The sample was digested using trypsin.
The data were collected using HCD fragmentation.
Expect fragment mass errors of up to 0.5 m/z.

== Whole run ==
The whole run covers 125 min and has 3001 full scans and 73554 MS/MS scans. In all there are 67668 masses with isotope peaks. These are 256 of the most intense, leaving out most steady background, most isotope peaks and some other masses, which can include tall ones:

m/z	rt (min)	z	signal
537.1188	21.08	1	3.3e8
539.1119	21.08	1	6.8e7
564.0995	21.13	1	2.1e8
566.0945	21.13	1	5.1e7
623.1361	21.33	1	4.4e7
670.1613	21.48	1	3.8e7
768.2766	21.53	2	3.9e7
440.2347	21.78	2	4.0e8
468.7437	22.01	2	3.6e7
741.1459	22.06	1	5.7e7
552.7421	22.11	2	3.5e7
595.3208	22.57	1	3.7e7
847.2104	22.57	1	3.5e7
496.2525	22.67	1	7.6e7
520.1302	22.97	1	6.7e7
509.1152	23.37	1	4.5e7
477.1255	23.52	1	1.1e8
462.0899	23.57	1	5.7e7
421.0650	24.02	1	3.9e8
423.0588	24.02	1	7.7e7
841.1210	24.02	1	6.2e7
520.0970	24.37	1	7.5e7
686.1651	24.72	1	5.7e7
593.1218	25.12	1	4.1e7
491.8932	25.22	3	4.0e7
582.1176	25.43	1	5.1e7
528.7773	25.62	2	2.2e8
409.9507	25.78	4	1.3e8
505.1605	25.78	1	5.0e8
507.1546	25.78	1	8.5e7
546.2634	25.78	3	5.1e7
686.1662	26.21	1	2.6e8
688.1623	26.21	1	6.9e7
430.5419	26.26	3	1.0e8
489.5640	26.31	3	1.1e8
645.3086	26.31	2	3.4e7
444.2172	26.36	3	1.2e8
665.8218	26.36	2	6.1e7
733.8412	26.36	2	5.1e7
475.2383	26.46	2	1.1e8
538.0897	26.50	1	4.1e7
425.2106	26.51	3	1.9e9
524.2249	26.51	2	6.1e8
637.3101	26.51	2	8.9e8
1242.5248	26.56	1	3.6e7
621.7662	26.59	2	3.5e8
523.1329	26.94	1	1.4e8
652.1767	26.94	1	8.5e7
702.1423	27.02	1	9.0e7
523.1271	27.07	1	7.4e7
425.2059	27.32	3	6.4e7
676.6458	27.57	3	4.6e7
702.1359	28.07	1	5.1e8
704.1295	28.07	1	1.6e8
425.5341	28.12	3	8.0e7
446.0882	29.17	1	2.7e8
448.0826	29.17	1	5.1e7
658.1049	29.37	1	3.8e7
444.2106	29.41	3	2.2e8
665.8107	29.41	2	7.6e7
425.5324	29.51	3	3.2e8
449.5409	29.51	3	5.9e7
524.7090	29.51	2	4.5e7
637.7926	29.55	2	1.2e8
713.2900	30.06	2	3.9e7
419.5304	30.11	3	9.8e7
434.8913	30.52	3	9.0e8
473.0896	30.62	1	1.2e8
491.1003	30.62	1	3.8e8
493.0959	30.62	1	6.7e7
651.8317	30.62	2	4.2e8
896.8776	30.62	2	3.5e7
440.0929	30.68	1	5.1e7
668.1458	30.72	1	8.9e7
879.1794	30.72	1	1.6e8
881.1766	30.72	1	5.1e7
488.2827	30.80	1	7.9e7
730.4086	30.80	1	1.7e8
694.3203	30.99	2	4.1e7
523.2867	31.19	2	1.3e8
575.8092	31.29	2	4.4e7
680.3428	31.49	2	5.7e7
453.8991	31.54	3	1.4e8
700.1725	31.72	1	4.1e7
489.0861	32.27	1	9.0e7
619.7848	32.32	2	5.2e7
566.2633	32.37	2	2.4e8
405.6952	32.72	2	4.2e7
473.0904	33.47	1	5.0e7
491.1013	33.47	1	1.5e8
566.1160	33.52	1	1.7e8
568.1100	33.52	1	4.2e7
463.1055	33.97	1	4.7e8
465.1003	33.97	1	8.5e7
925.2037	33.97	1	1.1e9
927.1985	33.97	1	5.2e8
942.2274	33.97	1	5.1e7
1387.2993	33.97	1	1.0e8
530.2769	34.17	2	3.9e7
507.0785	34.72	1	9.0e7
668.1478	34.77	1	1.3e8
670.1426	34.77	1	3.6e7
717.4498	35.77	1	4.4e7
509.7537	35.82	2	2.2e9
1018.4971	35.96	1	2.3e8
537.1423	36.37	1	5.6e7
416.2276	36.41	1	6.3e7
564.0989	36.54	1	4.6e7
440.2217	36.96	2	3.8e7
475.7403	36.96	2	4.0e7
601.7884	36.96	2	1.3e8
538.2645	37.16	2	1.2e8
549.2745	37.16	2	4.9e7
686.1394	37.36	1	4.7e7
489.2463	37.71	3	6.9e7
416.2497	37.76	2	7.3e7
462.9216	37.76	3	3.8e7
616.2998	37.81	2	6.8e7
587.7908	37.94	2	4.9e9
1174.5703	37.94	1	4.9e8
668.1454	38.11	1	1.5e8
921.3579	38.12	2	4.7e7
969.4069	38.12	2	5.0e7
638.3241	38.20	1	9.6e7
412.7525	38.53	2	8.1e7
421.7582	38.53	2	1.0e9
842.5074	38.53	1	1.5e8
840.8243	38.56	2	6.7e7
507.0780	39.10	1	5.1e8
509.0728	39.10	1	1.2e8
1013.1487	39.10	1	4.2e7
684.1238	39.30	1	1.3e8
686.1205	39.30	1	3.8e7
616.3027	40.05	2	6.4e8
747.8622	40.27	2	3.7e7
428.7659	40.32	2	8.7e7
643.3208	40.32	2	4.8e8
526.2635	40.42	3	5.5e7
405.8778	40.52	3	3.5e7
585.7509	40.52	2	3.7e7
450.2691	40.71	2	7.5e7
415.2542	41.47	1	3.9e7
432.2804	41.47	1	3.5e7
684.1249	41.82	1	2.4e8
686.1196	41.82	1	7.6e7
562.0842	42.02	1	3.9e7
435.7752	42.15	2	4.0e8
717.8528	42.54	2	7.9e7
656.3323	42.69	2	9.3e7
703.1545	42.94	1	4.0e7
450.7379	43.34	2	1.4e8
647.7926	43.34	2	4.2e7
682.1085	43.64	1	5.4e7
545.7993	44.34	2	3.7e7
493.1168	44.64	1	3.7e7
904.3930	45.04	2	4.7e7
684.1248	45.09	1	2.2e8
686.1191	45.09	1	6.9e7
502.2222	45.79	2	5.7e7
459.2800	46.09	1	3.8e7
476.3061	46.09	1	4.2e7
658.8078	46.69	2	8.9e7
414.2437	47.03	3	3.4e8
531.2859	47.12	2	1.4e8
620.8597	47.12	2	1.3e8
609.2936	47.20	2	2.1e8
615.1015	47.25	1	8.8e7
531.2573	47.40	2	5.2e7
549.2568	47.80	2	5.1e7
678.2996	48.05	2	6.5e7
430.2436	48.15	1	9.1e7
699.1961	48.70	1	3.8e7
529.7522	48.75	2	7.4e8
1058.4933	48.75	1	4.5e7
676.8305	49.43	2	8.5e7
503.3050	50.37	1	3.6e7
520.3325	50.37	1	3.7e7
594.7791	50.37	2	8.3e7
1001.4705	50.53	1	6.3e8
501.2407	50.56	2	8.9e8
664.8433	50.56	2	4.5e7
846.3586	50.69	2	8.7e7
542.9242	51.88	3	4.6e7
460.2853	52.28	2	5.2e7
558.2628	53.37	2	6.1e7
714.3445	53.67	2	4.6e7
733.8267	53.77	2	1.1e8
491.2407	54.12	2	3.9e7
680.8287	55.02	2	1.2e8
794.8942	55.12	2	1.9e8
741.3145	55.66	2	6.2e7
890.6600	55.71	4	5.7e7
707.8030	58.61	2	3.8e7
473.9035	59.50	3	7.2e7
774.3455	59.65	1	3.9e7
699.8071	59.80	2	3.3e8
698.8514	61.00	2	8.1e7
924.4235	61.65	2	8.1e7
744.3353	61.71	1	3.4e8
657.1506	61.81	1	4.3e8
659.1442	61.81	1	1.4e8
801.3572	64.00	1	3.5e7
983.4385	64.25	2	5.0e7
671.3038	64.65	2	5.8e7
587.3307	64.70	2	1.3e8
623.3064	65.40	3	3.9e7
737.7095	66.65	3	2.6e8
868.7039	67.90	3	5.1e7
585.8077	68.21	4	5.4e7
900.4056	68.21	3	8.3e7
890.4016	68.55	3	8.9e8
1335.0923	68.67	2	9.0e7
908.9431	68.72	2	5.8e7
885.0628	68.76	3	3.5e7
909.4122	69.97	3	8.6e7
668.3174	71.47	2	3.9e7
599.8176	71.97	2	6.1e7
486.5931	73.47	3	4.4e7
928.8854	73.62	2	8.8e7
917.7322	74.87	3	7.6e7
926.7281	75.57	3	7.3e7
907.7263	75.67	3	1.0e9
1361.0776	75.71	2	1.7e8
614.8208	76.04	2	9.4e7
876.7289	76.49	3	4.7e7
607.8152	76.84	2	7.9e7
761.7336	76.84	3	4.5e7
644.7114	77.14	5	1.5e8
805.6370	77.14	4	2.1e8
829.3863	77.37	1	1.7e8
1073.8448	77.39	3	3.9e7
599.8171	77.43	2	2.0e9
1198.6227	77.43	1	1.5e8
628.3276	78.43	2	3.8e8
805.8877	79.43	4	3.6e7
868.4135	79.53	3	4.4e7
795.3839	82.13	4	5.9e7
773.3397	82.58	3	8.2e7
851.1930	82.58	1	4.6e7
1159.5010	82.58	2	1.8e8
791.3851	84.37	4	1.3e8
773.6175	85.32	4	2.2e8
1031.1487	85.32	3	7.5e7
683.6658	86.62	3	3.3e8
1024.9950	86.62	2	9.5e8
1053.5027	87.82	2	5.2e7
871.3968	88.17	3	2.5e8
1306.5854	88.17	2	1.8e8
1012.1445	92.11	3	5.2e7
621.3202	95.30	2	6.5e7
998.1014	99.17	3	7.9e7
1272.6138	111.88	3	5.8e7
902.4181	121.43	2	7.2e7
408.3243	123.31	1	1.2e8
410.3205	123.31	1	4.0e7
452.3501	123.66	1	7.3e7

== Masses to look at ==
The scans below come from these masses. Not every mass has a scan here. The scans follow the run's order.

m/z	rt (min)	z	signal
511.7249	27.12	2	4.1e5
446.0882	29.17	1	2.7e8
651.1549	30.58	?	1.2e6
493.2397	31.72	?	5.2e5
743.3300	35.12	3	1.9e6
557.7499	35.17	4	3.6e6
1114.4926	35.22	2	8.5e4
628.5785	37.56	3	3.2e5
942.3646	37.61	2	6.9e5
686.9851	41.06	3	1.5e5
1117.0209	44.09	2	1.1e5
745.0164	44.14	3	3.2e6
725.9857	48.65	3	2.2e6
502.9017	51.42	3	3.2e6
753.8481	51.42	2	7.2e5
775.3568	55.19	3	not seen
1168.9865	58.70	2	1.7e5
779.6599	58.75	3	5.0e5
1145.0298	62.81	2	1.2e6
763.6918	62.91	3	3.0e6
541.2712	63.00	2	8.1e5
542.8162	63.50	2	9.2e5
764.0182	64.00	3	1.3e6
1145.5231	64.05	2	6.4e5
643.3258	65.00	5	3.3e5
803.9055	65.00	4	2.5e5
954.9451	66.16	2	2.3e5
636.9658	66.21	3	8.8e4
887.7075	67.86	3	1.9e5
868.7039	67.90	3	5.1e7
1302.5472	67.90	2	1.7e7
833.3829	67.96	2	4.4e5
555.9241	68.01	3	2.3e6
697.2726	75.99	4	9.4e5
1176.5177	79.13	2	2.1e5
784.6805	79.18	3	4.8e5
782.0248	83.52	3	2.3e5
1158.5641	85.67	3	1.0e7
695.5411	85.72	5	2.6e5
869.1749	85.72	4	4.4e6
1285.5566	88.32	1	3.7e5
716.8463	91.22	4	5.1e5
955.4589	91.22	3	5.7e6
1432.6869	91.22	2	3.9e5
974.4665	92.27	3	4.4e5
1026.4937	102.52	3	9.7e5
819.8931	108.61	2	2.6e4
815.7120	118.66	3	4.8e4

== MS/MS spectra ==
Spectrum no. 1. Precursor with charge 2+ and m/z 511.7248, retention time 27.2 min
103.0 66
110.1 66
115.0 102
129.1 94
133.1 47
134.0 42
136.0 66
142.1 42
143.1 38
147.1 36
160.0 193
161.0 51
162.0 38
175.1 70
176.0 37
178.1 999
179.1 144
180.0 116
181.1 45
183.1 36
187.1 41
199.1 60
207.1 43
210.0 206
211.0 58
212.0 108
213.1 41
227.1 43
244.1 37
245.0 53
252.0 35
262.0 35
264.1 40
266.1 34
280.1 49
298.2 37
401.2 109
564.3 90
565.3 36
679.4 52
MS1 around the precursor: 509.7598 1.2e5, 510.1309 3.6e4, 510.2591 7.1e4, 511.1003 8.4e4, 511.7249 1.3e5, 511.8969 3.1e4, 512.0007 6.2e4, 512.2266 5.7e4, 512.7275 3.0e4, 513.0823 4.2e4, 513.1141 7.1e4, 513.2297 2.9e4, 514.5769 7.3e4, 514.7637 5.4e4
Candidate peptides:
1) EDVDYPER: 0.90
Peak annotations: 401.2 (y3); 564.3 (y4); 175.1 (y1); 136.0 (imm. Y); 245.0 (b2); 679.4 (y5); 227.1 (b2-H2O); 565.3 (y4 iso1)

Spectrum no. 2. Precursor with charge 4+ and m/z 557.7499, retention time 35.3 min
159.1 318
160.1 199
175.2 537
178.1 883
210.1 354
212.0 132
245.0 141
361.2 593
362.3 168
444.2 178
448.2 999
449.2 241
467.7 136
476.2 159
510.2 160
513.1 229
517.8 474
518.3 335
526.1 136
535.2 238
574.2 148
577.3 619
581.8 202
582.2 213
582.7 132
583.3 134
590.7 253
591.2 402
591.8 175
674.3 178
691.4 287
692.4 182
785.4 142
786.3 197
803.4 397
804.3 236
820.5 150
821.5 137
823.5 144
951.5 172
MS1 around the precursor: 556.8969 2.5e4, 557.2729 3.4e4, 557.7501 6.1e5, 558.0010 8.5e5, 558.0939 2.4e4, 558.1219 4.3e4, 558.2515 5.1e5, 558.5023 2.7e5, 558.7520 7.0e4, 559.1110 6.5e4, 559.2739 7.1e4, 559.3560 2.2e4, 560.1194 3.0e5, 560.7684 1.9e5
Candidate peptides:
1) FGQEHHSQTQLDENESWR: 0.99
Peak annotations: 448.2 (y3); 577.3 (y4); 361.2 (y2); 175.2 (y1); 517.8 (b9-H2O 2+); 591.2 (b10 2+); 803.4 (y6-NH3); 159.1 (imm. W); 691.4 (y5); 449.2 (y3 iso1); 804.3 (y6-NH3 iso1); 581.8 (b10-H2O 2+); 674.3 (y5-NH3); 444.2 (b4-H2O); 951.5 (b8); 362.3 (y2 iso1); 476.2 (b8 2+); 820.5 (y6); 823.5 (b7)

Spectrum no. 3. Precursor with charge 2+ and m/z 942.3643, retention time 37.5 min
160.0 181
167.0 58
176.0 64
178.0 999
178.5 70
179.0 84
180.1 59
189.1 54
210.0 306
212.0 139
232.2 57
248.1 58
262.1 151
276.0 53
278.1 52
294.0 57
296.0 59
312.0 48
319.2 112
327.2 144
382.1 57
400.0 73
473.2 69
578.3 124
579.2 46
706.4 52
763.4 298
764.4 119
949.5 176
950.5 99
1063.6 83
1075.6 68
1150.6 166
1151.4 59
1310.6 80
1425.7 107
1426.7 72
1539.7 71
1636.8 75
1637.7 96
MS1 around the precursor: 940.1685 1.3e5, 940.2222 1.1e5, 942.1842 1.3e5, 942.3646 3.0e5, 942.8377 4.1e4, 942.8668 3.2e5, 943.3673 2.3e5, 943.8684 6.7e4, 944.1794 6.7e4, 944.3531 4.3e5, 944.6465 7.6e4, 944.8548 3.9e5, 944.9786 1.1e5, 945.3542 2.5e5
Candidate peptides:
1) SC(+57.02)PNDC(+57.02)SNWGQC(+57.02)VSGR: 0.99
Peak annotations: 763.4 (y7); 949.5 (y8); 1150.6 (y10); 327.2 (b3-H2O); 578.3 (y5); 764.4 (y7 iso1); 319.2 (y3); 1425.7 (y12); 950.5 (y8 iso1); 1063.6 (y9); 1310.6 (y11); 1636.8 (y14); 1426.7 (y12 iso1); 1539.7 (y13); 1151.4 (y10 iso1); 248.1 (b2); 232.2 (y2); 579.2 (y5 iso1)

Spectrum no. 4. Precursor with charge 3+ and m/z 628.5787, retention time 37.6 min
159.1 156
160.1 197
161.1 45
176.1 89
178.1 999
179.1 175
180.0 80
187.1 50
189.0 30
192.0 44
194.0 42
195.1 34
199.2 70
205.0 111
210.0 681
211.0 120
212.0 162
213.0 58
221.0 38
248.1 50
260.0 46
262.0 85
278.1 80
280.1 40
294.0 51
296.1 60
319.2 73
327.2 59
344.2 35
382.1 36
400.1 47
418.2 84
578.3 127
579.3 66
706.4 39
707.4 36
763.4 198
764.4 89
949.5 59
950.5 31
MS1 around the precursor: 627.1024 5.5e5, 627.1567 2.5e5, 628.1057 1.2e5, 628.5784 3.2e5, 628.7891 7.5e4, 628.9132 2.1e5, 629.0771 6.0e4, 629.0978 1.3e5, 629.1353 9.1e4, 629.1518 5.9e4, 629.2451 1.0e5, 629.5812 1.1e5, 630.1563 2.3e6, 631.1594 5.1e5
The same neutral mass as scan 3, in a different charge state and at about the same time. Shared peaks include that scan's b2, y3, y5, y7 and y8.
Candidate peptides:
1) SC(+57.02)PNDC(+57.02)SNWGQC(+57.02)VSGR: 0.90
Peak annotations: 210.0 (y4 2+); 763.4 (y7); 160.1 (y3 2+); 159.1 (imm. W); 578.3 (y5); 764.4 (y7 iso1); 418.2 (y4); 319.2 (y3); 327.2 (b3-H2O); 949.5 (y8); 248.1 (b2); 706.4 (y6); 950.5 (y8 iso1)

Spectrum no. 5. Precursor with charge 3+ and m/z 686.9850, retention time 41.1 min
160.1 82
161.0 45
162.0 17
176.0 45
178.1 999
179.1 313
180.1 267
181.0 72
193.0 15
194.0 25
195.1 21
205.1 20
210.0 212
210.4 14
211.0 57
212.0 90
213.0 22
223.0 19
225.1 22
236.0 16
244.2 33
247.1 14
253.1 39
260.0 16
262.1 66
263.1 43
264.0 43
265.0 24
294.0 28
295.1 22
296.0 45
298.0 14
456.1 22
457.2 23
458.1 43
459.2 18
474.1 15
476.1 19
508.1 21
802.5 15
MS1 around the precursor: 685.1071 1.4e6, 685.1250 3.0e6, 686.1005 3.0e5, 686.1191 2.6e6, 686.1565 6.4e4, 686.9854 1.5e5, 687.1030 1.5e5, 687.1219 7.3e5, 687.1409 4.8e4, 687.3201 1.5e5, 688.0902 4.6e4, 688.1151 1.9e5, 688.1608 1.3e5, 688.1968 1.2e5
Candidate peptides:
1) DHSEETNSDELSKELTPK: 0.70
Peak annotations: 253.1 (b2); 244.2 (y2); 225.1 (a2)

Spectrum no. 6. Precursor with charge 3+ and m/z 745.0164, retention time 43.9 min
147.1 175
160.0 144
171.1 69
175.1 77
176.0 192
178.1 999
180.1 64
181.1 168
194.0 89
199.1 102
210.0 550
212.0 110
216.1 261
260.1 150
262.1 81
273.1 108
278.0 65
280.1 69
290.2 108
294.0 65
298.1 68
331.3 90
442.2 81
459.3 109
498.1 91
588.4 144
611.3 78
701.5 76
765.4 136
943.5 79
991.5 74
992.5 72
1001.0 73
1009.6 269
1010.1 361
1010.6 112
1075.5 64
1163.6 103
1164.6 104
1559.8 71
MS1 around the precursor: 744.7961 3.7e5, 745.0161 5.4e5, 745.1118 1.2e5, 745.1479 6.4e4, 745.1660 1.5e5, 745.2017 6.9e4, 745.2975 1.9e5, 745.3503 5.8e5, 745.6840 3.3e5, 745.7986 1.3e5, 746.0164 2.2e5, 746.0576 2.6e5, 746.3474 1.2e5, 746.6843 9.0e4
Candidate peptides:
1) SQGSTEDDRQGENQIEQALK: 0.90
Peak annotations: 1009.6 (y18 2+); 216.1 (b2); 147.1 (y1); 260.1 (y2); 588.4 (y5); 459.3 (y4); 273.1 (b3); 199.1 (b2-NH3); 331.3 (y3); 442.2 (y4-NH3); 943.5 (y8); 701.5 (y6)

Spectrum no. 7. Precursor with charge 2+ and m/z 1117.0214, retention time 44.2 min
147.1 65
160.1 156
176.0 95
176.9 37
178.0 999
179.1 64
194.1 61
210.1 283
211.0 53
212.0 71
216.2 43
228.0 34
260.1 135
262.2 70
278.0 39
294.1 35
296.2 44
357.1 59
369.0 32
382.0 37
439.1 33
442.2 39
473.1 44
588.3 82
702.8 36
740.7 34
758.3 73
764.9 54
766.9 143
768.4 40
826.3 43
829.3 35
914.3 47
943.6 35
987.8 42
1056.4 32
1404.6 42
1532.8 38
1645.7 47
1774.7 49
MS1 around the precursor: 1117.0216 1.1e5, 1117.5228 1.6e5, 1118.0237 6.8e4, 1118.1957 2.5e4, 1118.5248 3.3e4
Same neutral mass as scan 6, in a different charge state and at about the same time. Recurring here: scan 6's b2, y1, y2, y5 and y8.
Candidate peptides:
1) SQGSTEDDRQGENQIEQALK: 0.90
Peak annotations: 766.9 (b14 2+); 260.1 (y2); 588.3 (y5); 147.1 (y1); 764.9 (y13 2+); 1774.7 (b16); 1645.7 (b15); 216.2 (b2); 1404.6 (b13); 442.2 (y4-NH3); 702.8 (b13 2+); 943.6 (y8)

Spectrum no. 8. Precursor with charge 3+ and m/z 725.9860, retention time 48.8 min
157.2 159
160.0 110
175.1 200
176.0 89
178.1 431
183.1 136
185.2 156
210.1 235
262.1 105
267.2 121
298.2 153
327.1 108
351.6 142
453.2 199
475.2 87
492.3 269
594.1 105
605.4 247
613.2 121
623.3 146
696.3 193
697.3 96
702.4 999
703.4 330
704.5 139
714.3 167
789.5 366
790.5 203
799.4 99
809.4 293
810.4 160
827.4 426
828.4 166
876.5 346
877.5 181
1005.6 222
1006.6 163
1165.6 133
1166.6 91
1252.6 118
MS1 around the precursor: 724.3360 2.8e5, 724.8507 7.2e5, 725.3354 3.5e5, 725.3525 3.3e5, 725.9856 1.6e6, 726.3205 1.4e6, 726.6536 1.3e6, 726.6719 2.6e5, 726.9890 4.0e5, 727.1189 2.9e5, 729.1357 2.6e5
Candidate peptides:
1) WEHC(+57.02)TIPSC(+57.02)ESSPLSTER: 0.99
Peak annotations: 702.4 (y6); 827.4 (b6); 789.5 (y7); 876.5 (y8); 703.4 (y6 iso1); 809.4 (b6-H2O); 492.3 (y4); 605.4 (y5); 1005.6 (y9); 790.5 (y7 iso1); 175.1 (y1); 453.2 (b3); 696.3 (b5-H2O); 877.5 (y8 iso1); 714.3 (b5); 828.4 (b6 iso1); 1006.6 (y9 iso1); 810.4 (b6-H2O iso1); 157.2 (y1-H2O); 298.2 (b2-H2O); 1165.6 (y10); 613.2 (b4); 1252.6 (y11); 799.4 (a6); 697.3 (b5-H2O iso1); 1166.6 (y10 iso1); 475.2 (y4-NH3)

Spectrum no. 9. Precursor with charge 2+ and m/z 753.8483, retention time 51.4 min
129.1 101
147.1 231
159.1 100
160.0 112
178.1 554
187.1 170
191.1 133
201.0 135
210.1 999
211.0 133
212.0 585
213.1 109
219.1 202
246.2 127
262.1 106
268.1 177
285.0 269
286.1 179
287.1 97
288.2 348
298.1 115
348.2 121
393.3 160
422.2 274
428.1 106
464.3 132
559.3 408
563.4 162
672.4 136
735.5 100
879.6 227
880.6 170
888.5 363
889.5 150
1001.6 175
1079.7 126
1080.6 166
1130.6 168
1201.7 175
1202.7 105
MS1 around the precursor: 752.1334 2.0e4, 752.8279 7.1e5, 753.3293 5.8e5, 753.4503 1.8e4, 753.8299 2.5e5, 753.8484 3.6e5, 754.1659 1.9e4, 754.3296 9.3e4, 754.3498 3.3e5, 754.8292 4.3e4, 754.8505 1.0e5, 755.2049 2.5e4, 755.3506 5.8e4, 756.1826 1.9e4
Candidate peptides:
1) GTFAELSELHC(+57.02)DK: 0.99
Peak annotations: 559.3 (y4); 888.5 (y7); 288.2 (b3-H2O); 422.2 (y3); 147.1 (y1); 1201.7 (y10); 1001.6 (y8); 1130.6 (y9); 889.5 (y7 iso1); 672.4 (y5); 262.1 (y2); 1202.7 (y10 iso1); 129.1 (y1-H2O); 159.1 (b2)

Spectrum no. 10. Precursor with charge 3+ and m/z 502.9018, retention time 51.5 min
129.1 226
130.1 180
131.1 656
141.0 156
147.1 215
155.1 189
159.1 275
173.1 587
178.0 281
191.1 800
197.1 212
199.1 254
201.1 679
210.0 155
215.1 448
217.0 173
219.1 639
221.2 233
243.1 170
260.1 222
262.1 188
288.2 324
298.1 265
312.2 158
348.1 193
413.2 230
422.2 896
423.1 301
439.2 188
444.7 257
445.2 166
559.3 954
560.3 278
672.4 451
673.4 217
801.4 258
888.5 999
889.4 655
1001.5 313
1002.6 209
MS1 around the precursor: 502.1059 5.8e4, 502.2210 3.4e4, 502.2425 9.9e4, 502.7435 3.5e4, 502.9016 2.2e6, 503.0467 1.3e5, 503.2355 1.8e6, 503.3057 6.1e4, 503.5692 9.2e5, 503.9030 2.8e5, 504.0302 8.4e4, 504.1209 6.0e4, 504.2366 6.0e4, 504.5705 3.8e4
Same neutral mass as scan 9, at another charge and at about the same time. The peaks in common include that scan's b2, y1, y2, y3, y4, y5, y7 and y8.
Candidate peptides:
1) GTFAELSELHC(+57.02)DK: 0.99
Peak annotations: 888.5 (y7); 559.3 (y4); 422.2 (y3); 131.1 (a2); 889.4 (y7 iso1); 672.4 (y5); 288.2 (b3-H2O); 1001.5 (y8); 423.1 (y3 iso1); 560.3 (y4 iso1); 159.1 (b2); 801.4 (y6); 444.7 (y7 2+); 129.1 (y1-H2O); 673.4 (y5 iso1); 147.1 (y1); 1002.6 (y8 iso1); 262.1 (y2); 141.0 (b2-H2O)

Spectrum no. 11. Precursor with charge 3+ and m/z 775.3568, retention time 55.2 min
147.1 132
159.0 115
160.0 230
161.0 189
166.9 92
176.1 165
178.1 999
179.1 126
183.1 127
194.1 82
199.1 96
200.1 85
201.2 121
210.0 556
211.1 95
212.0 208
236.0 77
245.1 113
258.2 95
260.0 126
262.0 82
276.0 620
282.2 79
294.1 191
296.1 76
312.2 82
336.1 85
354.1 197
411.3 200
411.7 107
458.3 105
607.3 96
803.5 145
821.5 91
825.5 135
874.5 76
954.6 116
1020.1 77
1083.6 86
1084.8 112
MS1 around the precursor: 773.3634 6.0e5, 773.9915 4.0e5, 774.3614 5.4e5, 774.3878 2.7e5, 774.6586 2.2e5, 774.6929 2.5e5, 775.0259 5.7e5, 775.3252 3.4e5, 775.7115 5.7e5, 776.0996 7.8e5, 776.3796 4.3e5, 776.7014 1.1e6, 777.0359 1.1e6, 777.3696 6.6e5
Candidate peptides:
1) ASEPQDEHVDYVESYSVIEK: 0.80
Peak annotations: 276.0 (y2); 825.5 (y7); 147.1 (y1); 260.0 (a3); 954.6 (y8); 159.0 (b2); 258.2 (y2-H2O); 1083.6 (y18 2+)

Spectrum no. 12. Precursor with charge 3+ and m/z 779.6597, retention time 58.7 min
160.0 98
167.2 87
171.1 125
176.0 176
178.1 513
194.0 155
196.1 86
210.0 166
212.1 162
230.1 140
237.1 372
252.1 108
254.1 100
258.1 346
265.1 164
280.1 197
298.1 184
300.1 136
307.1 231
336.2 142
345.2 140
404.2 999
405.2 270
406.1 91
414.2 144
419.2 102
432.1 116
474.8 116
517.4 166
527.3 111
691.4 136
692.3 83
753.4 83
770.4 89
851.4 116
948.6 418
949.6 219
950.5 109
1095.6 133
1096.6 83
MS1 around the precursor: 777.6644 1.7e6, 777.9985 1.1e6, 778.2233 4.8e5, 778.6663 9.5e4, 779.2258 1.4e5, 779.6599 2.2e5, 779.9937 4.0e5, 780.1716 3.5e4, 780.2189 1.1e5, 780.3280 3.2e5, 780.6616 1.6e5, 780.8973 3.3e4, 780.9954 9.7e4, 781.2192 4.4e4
Candidate peptides:
1) TYAAGC(+57.02)EEC(+57.02)TVFPC(+57.02)SSIPC(+57.02)K: 0.99
Peak annotations: 404.2 (y3); 948.6 (y8); 237.1 (a2); 405.2 (y3 iso1); 307.1 (y2); 949.6 (y8 iso1); 517.4 (y4); 265.1 (b2); 336.2 (b3); 691.4 (y6); 1095.6 (y9); 474.8 (y8 2+); 851.4 (y7); 1096.6 (y9 iso1); 753.4 (b7)

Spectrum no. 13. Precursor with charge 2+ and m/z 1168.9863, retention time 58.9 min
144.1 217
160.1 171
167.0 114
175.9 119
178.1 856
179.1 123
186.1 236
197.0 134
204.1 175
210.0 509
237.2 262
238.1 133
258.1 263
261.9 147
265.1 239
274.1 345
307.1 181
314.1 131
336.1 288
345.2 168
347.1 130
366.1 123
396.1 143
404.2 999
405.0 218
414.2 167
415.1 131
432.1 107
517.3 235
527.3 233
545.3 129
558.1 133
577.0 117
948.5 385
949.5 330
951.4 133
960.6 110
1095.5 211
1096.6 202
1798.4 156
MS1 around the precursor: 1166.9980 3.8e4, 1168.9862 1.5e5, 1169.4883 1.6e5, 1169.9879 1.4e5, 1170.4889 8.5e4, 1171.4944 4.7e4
The same neutral mass as scan 12, at another charge and at about the same time. The peaks in common include scan 12's b2, b3, y2, y3, y4, y8 and y9.
Candidate peptides:
1) TYAAGC(+57.02)EEC(+57.02)TVFPC(+57.02)SSIPC(+57.02)K: 0.90
Peak annotations: 404.2 (y3); 948.5 (y8); 336.1 (b3); 237.2 (a2); 265.1 (b2); 517.3 (y4); 405.0 (y3 iso1); 1095.5 (y9); 307.1 (y2)

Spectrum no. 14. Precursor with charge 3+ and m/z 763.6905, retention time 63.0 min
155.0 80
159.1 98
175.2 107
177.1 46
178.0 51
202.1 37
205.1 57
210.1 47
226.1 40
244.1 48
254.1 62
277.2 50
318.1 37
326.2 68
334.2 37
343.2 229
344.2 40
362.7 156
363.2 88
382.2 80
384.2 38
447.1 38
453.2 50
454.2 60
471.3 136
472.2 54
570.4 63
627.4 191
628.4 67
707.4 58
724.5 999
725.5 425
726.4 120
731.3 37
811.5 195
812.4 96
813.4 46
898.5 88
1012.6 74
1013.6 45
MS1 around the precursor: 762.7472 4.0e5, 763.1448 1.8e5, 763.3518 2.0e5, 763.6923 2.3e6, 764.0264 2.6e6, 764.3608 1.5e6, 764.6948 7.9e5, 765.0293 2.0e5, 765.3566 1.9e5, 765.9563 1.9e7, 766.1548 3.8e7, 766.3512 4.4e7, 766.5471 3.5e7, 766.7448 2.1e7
Candidate peptides:
1) IGFEWNEDGAGTNSSPGVQPAR: 0.99
Peak annotations: 724.5 (y7); 725.5 (y7 iso1); 343.2 (y3); 811.5 (y8); 627.4 (y6); 362.7 (y7 2+); 471.3 (y4); 175.2 (y1); 159.1 (imm. W); 812.4 (y8 iso1); 898.5 (y9); 1012.6 (y10); 326.2 (y3-NH3); 628.4 (y6 iso1); 570.4 (y5); 454.2 (y4-NH3); 472.2 (y4 iso1); 453.2 (y4-H2O); 447.1 (b4); 318.1 (b3)

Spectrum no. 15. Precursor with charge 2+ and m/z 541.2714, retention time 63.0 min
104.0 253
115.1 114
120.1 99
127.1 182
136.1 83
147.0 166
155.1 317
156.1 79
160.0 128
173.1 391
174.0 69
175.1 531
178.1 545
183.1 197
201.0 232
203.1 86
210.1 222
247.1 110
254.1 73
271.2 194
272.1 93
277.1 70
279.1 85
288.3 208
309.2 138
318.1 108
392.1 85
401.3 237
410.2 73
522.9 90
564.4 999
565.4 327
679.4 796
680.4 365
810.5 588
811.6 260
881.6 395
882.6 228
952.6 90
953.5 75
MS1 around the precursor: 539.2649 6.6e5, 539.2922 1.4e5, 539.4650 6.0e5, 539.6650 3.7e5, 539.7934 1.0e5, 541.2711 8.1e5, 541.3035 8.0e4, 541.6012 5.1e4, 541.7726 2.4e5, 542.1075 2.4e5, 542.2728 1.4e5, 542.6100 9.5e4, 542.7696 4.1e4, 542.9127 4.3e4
Candidate peptides:
1) EAAMDYLLR: 0.99
Peak annotations: 564.4 (y4); 679.4 (y5); 810.5 (y6); 175.1 (y1); 881.6 (y7); 173.1 (a2); 680.4 (y5 iso1); 565.4 (y4 iso1); 811.6 (y6 iso1); 104.0 (imm. M); 401.3 (y3); 201.0 (b2); 882.6 (y7 iso1); 288.3 (y2); 183.1 (b2-H2O); 271.2 (y2-NH3); 952.6 (y8); 136.1 (imm. Y); 254.1 (b3-H2O)

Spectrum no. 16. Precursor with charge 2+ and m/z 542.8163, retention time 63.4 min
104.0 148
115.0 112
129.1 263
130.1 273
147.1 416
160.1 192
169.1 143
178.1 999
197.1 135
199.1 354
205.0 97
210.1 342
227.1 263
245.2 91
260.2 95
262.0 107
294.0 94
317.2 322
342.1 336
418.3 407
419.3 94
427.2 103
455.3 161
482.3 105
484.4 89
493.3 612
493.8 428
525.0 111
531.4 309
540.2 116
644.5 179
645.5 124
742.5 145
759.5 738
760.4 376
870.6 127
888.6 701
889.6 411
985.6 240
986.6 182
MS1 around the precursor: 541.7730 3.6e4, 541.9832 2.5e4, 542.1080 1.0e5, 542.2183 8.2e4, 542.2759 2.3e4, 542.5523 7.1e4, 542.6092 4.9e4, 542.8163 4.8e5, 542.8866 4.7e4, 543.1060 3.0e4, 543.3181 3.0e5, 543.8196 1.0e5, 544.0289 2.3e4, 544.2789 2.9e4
Candidate peptides:
1) VPEDLLTGLK: 0.99
Peak annotations: 759.5 (y7); 888.6 (y8); 493.3 (y9 2+); 147.1 (y1); 889.6 (y8 iso1); 418.3 (y4); 760.4 (y7 iso1); 317.2 (y3); 531.4 (y5); 130.1 (y1-NH3); 129.1 (y1-H2O); 985.6 (y9); 986.6 (y9 iso1); 644.5 (y6); 742.5 (y7-NH3); 169.1 (a2); 197.1 (b2); 870.6 (y8-H2O); 260.2 (y2); 419.3 (y4 iso1); 484.4 (y9-H2O 2+)

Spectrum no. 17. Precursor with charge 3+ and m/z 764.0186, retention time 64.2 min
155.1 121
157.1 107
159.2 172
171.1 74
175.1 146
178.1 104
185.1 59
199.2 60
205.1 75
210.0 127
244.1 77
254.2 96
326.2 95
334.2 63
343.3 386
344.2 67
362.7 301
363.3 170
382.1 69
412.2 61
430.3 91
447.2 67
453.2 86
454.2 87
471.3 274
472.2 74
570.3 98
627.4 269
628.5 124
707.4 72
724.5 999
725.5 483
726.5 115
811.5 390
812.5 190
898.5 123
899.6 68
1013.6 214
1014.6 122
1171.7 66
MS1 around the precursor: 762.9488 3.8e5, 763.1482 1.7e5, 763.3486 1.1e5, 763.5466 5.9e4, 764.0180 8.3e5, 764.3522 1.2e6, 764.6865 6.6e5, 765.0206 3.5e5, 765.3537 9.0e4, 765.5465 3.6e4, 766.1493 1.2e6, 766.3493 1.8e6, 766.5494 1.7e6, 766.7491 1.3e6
Relative to scan 14, the neutral mass is about 0.98 Da heavier. Recurring here: scan 14's y3, y4, y5, y6, y7, y7 2+, y8 and y9.
Candidate peptides:
1) IGFEWNEDGAGTN(+0.98)SSPGVQPAR: 0.85
2) IGFEWN(+0.98)EDGAGTNSSPGVQPAR: 0.15
The site of the modification is ambiguous.
Peak annotations (top candidate): 724.5 (y7); 725.5 (y7 iso1); 811.5 (y8); 343.3 (y3); 362.7 (y7 2+); 471.3 (y4); 627.4 (y6); 1013.6 (y10); 812.5 (y8 iso1); 159.2 (imm. W); 175.1 (y1); 628.5 (y6 iso1); 898.5 (y9); 1014.6 (y10 iso1); 157.1 (y1-H2O); 570.3 (y5); 326.2 (y3-NH3); 454.2 (y4-NH3); 453.2 (y4-H2O); 472.2 (y4 iso1); 171.1 (b2); 707.4 (y7-NH3); 899.6 (y9 iso1); 447.2 (b4); 1171.7 (y12)

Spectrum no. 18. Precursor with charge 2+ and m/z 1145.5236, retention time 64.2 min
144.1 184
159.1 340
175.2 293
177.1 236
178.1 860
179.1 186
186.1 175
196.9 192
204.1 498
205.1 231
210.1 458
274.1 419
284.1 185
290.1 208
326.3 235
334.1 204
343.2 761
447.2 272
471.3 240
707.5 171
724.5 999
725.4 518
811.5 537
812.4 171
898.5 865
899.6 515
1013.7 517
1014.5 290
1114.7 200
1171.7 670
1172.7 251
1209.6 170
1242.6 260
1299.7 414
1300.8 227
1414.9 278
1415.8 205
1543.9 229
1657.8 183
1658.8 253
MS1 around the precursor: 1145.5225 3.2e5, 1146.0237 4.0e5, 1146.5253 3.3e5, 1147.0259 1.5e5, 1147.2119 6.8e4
Same neutral mass as scan 17, in a different charge state and at about the same time. Shared peaks include that scan's y1, y3, y4, y7, y8, y9, y10 and y12.
Candidate peptides:
1) IGFEWNEDGAGTN(+0.98)SSPGVQPAR: 0.85
Peak annotations: 724.5 (y7); 898.5 (y9); 343.2 (y3); 1171.7 (y12); 811.5 (y8); 725.4 (y7 iso1); 1013.7 (y10); 899.6 (y9 iso1); 1299.7 (y14); 159.1 (imm. W); 175.2 (y1); 1014.5 (y10 iso1); 1414.9 (y15); 447.2 (b4); 1242.6 (y13); 1172.7 (y12 iso1); 471.3 (y4); 326.3 (y3-NH3); 1543.9 (y16); 1300.8 (y14 iso1); 1415.8 (y15 iso1); 1114.7 (y11); 1657.8 (y17); 812.4 (y8 iso1); 707.5 (y7-NH3)

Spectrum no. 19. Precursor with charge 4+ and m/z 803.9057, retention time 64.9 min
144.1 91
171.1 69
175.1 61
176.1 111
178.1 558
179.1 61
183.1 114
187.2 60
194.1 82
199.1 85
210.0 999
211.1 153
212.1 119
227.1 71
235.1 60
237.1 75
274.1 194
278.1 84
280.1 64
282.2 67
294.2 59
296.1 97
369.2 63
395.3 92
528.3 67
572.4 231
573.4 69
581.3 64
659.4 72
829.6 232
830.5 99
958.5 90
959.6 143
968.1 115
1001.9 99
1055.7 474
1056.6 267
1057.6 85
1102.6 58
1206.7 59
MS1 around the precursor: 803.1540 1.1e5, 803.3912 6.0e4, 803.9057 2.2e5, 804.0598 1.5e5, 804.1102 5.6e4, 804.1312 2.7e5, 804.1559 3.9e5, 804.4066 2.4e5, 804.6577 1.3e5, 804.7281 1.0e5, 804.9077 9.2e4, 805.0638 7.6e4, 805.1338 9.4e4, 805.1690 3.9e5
Candidate peptides:
1) LPTTLELGHC(+57.02)IIHAENDDKPEGLSPSVNR: 0.90
Peak annotations: 1055.7 (y10); 1056.6 (y10 iso1); 829.6 (y8); 572.4 (y5); 968.1 (y26 3+); 183.1 (a2); 830.5 (y8 iso1); 1001.9 (y27 3+); 395.3 (b4-H2O); 958.5 (y9); 659.4 (y6); 573.4 (y5 iso1); 528.3 (y10 2+); 175.1 (y1)

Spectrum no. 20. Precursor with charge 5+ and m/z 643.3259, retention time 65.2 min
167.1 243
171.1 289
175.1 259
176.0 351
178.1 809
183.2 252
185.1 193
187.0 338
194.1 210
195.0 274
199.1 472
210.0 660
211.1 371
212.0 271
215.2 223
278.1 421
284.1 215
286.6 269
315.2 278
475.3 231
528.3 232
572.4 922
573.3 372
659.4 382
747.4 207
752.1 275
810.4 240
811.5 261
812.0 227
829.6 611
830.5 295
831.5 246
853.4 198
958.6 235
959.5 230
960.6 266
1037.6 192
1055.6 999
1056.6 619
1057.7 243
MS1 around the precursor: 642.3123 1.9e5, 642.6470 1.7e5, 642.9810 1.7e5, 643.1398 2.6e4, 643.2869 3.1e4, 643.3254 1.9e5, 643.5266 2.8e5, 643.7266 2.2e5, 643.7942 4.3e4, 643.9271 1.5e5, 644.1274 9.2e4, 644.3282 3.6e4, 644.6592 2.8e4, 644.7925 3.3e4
The same neutral mass as scan 19, at another charge and at about the same time. The peaks in common include scan 19's y1, y5, y6, y8, y9, y10 and y10 2+.
Candidate peptides:
1) LPTTLELGHC(+57.02)IIHAENDDKPEGLSPSVNR: 0.90
Peak annotations: 1055.6 (y10); 572.4 (y5); 1056.6 (y10 iso1); 829.6 (y8); 659.4 (y6); 573.3 (y5 iso1); 830.5 (y8 iso1); 286.6 (y5 2+); 811.5 (y8-H2O); 175.1 (y1); 183.2 (a2); 958.6 (y9); 528.3 (y10 2+); 475.3 (y4); 853.4 (y23 3+)

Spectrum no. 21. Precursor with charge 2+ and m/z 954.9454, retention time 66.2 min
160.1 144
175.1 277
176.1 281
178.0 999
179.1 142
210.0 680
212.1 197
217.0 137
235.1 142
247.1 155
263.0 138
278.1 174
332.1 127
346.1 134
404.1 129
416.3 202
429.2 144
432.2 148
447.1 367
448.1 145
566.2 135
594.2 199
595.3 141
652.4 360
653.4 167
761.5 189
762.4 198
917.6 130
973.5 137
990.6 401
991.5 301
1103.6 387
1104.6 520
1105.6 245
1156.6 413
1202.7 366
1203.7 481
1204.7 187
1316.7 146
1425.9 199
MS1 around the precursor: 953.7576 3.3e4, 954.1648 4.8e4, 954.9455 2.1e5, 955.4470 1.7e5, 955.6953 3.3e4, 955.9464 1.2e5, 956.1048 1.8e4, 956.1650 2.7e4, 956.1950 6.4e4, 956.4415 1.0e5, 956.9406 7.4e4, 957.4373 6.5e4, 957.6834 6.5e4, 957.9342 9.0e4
Candidate peptides:
1) TDDDFIVLNDETVQER: 0.99
Peak annotations: 990.6 (y8); 1103.6 (y9); 447.1 (b4); 1202.7 (y10); 991.5 (y8 iso1); 175.1 (y1); 594.2 (b5); 761.5 (y6); 432.2 (y3); 448.1 (b4 iso1); 429.2 (b4-H2O); 973.5 (y8-NH3); 217.0 (b2); 566.2 (a5); 332.1 (b3)

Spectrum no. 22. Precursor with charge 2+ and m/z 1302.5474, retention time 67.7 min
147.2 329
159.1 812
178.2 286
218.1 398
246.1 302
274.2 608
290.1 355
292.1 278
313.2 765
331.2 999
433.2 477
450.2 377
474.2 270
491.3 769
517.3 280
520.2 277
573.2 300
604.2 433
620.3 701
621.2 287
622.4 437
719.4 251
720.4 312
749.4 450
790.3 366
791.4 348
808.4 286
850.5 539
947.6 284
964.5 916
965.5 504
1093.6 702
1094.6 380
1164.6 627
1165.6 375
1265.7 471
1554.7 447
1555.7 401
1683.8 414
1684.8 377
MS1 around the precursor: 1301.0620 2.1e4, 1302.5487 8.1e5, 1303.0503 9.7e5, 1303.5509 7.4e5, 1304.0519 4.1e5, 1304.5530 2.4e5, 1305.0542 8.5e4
Candidate peptides:
1) WSGFSDGAIEC(+57.02)ETAENTEEC(+57.02)IAK: 0.99
Peak annotations: 331.2 (b3 or y3); 964.5 (y8); 491.3 (y4); 313.2 (b3-H2O or y3-H2O); 1093.6 (y9); 620.3 (y5); 1164.6 (y10); 274.2 (b2); 850.5 (y7); 965.5 (y8 iso1); 1265.7 (y11); 749.4 (y6); 1554.7 (y13); 1683.8 (y14); 1555.7 (y13 iso1); 218.1 (y2); 1094.6 (y9 iso1); 450.2 (a4); 1684.8 (y14 iso1); 1165.6 (y10 iso1); 790.3 (b8-H2O); 147.2 (y1); 246.1 (a2); 621.2 (y5 iso1); 808.4 (b8); 947.6 (y8-NH3); 474.2 (y4-NH3); 719.4 (b7-H2O)

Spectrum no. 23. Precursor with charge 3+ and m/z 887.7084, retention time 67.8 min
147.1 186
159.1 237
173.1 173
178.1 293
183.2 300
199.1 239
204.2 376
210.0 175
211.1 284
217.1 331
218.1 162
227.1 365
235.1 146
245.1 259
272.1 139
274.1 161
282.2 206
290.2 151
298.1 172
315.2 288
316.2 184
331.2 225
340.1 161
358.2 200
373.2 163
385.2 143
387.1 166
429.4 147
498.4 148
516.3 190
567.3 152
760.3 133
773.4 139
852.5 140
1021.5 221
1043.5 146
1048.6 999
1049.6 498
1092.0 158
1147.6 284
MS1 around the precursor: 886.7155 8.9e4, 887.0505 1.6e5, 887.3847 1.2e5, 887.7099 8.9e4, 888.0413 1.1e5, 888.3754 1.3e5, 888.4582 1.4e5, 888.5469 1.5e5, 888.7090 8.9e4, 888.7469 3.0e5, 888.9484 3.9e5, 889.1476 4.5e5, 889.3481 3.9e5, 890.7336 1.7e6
Candidate peptides:
1) WSGFSDGAIEC(+57.02)ETAENTE(+57.02)EC(+57.02)IAK: 0.15
2) WSGFSDGAIEC(+57.02)ETAENTEE(+57.02)C(+57.02)IAK: 0.15
The site of the modification is ambiguous.
Peak annotations (top candidate): 1048.6 (y18 2+); 159.1 (imm. W); 331.2 (y3 or b3); 1021.5 (y8 or b18 2+); 147.1 (y1); 274.1 (b2)

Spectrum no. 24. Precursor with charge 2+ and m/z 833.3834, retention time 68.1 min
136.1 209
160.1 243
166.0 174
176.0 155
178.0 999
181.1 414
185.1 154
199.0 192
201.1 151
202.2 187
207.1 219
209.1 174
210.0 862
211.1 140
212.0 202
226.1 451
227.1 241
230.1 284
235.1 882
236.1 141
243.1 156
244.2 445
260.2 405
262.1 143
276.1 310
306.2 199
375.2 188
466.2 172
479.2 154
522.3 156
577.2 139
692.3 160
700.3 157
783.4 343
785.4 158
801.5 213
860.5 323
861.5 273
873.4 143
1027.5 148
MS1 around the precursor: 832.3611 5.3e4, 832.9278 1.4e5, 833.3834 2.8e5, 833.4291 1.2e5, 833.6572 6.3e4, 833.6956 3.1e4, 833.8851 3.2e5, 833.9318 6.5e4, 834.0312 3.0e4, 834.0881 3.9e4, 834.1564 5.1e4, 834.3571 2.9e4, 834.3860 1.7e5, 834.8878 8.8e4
Candidate peptides:
1) EDPHAC(+57.02)YATVFDKL: 0.90
Peak annotations: 260.2 (y2); 136.1 (imm. Y); 375.2 (y3); 692.3 (b6-H2O); 243.1 (y2-NH3); 522.3 (y4); 479.2 (b4); 1027.5 (b9-H2O); 873.4 (b7)

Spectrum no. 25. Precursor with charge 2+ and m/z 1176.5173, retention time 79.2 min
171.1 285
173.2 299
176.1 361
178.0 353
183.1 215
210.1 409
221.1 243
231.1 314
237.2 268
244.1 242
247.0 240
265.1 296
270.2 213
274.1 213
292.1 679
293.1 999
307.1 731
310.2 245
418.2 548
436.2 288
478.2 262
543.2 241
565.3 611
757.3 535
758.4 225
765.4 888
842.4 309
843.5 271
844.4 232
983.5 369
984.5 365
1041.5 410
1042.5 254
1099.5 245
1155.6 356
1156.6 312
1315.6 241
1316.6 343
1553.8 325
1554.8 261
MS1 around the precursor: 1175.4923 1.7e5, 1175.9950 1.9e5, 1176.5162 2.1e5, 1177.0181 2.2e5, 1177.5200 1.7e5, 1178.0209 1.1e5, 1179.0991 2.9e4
Candidate peptides:
1) FTYGGC(+57.02)LGNLNNFESLEEC(+57.02)K: 0.90
Peak annotations: 765.4 (y6); 307.1 (y2); 565.3 (y4); 418.2 (y3-H2O); 1041.5 (y8); 1155.6 (y9); 1553.8 (y13); 231.1 (b2-H2O); 1156.6 (y9 iso1); 436.2 (y3); 1554.8 (y13 iso1); 1042.5 (y8 iso1); 221.1 (a2)

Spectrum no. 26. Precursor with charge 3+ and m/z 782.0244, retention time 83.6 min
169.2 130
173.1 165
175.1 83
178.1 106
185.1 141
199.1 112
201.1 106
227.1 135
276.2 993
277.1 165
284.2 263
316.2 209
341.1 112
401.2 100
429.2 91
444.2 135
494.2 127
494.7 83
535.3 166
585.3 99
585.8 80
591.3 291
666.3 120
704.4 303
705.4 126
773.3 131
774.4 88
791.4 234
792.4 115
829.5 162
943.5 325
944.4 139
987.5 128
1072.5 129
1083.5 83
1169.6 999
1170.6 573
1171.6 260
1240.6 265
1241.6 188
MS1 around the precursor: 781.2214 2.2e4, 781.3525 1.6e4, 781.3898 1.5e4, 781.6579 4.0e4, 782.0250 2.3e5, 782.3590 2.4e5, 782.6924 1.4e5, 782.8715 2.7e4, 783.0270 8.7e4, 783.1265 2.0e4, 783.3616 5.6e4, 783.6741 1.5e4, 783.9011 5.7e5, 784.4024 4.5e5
Candidate peptides:
1) C(+57.02)DPAFLSITVAPENYMGSDTR: 0.99
Peak annotations: 1169.6 (y10); 276.2 (b2 or y2); 1170.6 (y10 iso1); 943.5 (y8); 704.4 (b6); 591.3 (b5); 1240.6 (y11); 791.4 (b7); 1241.6 (y11 iso1); 535.3 (y5); 829.5 (y7); 944.4 (y8 iso1); 444.2 (b4); 773.3 (b7-H2O); 1072.5 (y9); 987.5 (b9-H2O); 705.4 (b6 iso1); 666.3 (y6); 792.4 (b7 iso1); 585.3 (y10 2+); 175.1 (y1)

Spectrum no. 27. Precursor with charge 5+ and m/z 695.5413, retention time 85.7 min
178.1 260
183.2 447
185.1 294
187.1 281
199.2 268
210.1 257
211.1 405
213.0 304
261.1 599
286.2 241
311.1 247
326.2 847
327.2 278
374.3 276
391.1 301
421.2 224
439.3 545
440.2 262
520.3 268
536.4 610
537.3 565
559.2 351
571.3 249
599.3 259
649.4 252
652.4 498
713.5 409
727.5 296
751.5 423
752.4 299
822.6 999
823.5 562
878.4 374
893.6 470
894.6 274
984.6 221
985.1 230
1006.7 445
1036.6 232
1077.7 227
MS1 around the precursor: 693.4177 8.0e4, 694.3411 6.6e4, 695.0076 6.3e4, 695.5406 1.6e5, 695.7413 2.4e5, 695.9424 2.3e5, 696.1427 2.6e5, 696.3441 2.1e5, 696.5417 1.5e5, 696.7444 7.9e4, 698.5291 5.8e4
Candidate peptides:
1) IPLDPIAGYKEPAC(+57.02)DDPDTEQAALAAVDYINK: 0.99
Peak annotations: 822.6 (y7); 536.4 (b5); 261.1 (y2); 823.5 (y7 iso1); 439.3 (b4); 652.4 (y5); 893.6 (y8); 183.2 (a2); 1006.7 (y9); 751.5 (y6); 211.1 (b2); 878.4 (b16 2+); 374.3 (y3); 894.6 (y8 iso1); 520.3 (y4-NH3); 599.3 (b11 2+); 649.4 (b6); 1077.7 (y10); 421.2 (b4-H2O); 984.6 (b18 2+)

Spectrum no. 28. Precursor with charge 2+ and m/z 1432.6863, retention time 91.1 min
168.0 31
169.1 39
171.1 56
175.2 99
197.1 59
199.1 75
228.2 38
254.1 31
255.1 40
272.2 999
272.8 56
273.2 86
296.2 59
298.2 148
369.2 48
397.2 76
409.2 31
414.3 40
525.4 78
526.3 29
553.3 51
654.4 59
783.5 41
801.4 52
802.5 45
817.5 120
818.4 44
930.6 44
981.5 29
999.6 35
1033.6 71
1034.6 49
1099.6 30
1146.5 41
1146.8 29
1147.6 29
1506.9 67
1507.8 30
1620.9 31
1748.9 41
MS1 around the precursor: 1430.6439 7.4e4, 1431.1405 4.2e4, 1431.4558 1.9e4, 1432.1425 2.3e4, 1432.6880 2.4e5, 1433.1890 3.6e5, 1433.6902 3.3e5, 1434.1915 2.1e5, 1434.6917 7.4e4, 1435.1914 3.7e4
Candidate peptides:
1) TPVVQEFESVELSC(+57.02)IITDSQTNDPR: 0.99
Peak annotations: 272.2 (y2); 298.2 (b3); 817.5 (y7); 175.2 (y1); 525.4 (b5); 397.2 (b4); 199.1 (b2); 1033.6 (y9); 1506.9 (y13); 654.4 (b6); 171.1 (a2); 801.4 (b7); 1034.6 (y9 iso1); 818.4 (y7 iso1); 930.6 (b8); 1146.5 (y10); 1748.9 (y15); 783.5 (b7-H2O); 255.1 (y2-NH3); 999.6 (b9-H2O); 254.1 (y2-H2O); 1099.6 (b10-NH3); 1507.8 (y13 iso1); 526.3 (b5 iso1)

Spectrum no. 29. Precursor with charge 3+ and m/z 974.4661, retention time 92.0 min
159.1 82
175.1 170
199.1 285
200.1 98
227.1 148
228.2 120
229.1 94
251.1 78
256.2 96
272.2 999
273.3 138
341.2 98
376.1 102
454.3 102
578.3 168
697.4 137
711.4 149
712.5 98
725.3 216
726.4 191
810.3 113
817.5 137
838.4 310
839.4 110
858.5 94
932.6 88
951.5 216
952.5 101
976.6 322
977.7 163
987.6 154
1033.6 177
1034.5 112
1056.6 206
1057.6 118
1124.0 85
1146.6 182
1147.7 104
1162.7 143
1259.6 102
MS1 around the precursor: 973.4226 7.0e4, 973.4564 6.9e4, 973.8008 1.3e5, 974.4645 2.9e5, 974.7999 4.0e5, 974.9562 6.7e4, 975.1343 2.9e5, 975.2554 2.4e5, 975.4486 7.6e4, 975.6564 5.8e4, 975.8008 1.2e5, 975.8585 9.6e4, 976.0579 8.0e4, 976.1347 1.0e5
Against scan 28, this peptide measures about 57.02 Da heavier. Recurring here: scan 28's y1, y2, y7, y9 and y10. Moved by the same mass: that scan's b2 to 256.2, b4 to 454.3, b6 to 711.4, b7 to 858.5, b8 to 987.6.
Candidate peptides:
1) (+57.02)-TPVVQEFESVELSC(+57.02)IITDSQTNDPR: 0.85
Peak annotations: 272.2 (y2); 1056.6 (b9-H2O); 1146.6 (y10); 1033.6 (y9); 175.1 (y1); 987.6 (b8); 711.4 (b6); 817.5 (y7); 810.3 (y14 2+); 1034.5 (y9 iso1); 1147.7 (y10 iso1); 454.3 (b4); 1259.6 (y11); 256.2 (b2); 858.5 (b7); 932.6 (y8); 159.1 (b1); 251.1 (y4 2+)

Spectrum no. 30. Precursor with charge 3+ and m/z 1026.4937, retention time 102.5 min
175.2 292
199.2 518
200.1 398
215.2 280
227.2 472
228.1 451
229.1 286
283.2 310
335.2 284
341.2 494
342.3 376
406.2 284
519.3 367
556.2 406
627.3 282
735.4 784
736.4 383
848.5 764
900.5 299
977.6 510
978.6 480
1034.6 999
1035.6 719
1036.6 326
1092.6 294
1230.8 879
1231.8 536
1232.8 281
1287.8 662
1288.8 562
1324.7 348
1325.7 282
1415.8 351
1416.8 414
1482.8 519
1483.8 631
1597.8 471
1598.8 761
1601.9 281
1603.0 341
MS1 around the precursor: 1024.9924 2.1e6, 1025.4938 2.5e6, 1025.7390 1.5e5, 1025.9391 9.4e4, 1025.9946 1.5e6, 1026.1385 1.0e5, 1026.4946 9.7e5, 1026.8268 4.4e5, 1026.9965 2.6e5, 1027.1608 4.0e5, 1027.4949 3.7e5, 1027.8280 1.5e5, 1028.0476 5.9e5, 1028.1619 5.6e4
Candidate peptides:
1) ELGC(+57.02)GGALAAPGGAFFGEGAGPVWLSELAC(+57.02)R: 0.90
Peak annotations: 1034.6 (y8); 1230.8 (y10); 735.4 (y6); 848.5 (y7); 1035.6 (y8 iso1); 1287.8 (y11); 1288.8 (y11 iso1); 1231.8 (y10 iso1); 736.4 (y6 iso1); 519.3 (y4); 1415.8 (y13); 1603.0 (y15 iso1); 900.5 (b10); 175.2 (y1); 406.2 (y3); 335.2 (y2); 627.3 (b7-H2O); 1601.9 (y15); 215.2 (a2)

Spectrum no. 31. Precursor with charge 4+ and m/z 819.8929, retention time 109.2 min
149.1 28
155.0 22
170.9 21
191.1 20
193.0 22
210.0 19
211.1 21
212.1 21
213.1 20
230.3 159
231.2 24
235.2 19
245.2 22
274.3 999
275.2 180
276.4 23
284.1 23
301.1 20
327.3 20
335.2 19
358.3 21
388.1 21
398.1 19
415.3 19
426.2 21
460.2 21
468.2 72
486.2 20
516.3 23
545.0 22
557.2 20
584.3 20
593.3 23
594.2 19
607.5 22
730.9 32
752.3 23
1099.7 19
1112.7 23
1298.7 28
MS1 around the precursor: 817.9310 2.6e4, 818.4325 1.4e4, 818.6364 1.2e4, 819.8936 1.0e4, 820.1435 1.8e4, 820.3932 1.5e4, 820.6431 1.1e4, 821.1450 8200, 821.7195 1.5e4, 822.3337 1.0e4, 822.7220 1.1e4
Candidate peptides:
1) KTKPEC(+57.02)PC(+57.02)SEEISDTSQEPSPPKAFAVTR: 0.40
Peak annotations: 230.3 (b2); 593.3 (y5); 545.0 (b9 2+); 584.3 (b5)

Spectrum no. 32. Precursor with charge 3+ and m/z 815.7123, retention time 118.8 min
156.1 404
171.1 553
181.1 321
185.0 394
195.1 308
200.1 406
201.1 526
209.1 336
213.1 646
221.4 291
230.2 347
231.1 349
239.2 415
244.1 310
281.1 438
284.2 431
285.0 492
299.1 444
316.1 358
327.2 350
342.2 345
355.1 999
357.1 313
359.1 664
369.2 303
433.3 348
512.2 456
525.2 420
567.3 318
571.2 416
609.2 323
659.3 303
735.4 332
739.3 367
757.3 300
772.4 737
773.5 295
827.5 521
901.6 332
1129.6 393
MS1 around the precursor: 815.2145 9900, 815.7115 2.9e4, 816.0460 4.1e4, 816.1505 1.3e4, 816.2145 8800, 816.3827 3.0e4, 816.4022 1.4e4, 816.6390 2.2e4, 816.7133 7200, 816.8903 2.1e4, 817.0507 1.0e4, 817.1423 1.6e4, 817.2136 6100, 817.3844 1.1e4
Candidate peptides:
1) DPEGLFLQDNIVAEFSVDENGH: 0.99
Peak annotations: 772.4 (b7); 213.1 (y2 or b2); 512.2 (b5); 571.2 (y5); 156.1 (y1); 1129.6 (b10); 327.2 (y3); 342.2 (b3); 195.1 (y2-H2O or b2-H2O); 659.3 (b6); 757.3 (y7)

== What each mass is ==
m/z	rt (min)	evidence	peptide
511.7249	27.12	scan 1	EDVDYPER
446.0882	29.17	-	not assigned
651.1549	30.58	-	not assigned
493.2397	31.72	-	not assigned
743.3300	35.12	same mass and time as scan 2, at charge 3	FGQEHHSQTQLDENESWR
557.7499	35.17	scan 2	FGQEHHSQTQLDENESWR
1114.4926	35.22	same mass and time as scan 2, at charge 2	FGQEHHSQTQLDENESWR
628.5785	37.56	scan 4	SC(+57.02)PNDC(+57.02)SNWGQC(+57.02)VSGR
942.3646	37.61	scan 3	SC(+57.02)PNDC(+57.02)SNWGQC(+57.02)VSGR
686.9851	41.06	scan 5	DHSEETNSDELSKELTPK (uncertain)
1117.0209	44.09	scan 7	SQGSTEDDRQGENQIEQALK
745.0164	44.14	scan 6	SQGSTEDDRQGENQIEQALK
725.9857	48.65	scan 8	WEHC(+57.02)TIPSC(+57.02)ESSPLSTER
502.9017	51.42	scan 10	GTFAELSELHC(+57.02)DK
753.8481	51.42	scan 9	GTFAELSELHC(+57.02)DK
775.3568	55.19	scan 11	ASEPQDEHVDYVESYSVIEK (uncertain)
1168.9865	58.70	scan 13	TYAAGC(+57.02)EEC(+57.02)TVFPC(+57.02)SSIPC(+57.02)K
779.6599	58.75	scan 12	TYAAGC(+57.02)EEC(+57.02)TVFPC(+57.02)SSIPC(+57.02)K
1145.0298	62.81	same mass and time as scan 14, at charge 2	IGFEWNEDGAGTNSSPGVQPAR
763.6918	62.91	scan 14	IGFEWNEDGAGTNSSPGVQPAR
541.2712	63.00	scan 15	EAAMDYLLR
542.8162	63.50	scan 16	VPEDLLTGLK
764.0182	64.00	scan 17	IGFEWNEDGAGTN(+0.98)SSPGVQPAR (site uncertain)
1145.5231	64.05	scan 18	IGFEWNEDGAGTN(+0.98)SSPGVQPAR
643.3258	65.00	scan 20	LPTTLELGHC(+57.02)IIHAENDDKPEGLSPSVNR
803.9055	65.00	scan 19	LPTTLELGHC(+57.02)IIHAENDDKPEGLSPSVNR
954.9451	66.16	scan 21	TDDDFIVLNDETVQER
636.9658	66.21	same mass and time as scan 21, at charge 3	TDDDFIVLNDETVQER
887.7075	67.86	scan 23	WSGFSDGAIEC(+57.02)ETAENTE(+57.02)EC(+57.02)IAK (only a guess)
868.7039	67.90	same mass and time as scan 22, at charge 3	WSGFSDGAIEC(+57.02)ETAENTEEC(+57.02)IAK
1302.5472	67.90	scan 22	WSGFSDGAIEC(+57.02)ETAENTEEC(+57.02)IAK
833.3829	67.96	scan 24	EDPHAC(+57.02)YATVFDKL
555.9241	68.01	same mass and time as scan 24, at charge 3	EDPHAC(+57.02)YATVFDKL
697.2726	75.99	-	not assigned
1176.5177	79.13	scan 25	FTYGGC(+57.02)LGNLNNFESLEEC(+57.02)K
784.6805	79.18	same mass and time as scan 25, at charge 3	FTYGGC(+57.02)LGNLNNFESLEEC(+57.02)K
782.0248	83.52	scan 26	C(+57.02)DPAFLSITVAPENYMGSDTR
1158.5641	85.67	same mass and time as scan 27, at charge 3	IPLDPIAGYKEPAC(+57.02)DDPDTEQAALAAVDYINK
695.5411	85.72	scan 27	IPLDPIAGYKEPAC(+57.02)DDPDTEQAALAAVDYINK
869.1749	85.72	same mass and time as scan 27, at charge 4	IPLDPIAGYKEPAC(+57.02)DDPDTEQAALAAVDYINK
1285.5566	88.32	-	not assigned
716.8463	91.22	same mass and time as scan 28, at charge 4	TPVVQEFESVELSC(+57.02)IITDSQTNDPR
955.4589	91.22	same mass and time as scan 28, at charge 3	TPVVQEFESVELSC(+57.02)IITDSQTNDPR
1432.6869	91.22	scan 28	TPVVQEFESVELSC(+57.02)IITDSQTNDPR
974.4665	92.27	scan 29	(+57.02)-TPVVQEFESVELSC(+57.02)IITDSQTNDPR
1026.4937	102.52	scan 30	ELGC(+57.02)GGALAAPGGAFFGEGAGPVWLSELAC(+57.02)R
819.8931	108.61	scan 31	KTKPEC(+57.02)PC(+57.02)SEEISDTSQEPSPPKAFAVTR (only a guess)
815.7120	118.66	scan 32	DPEGLFLQDNIVAEFSVDENGH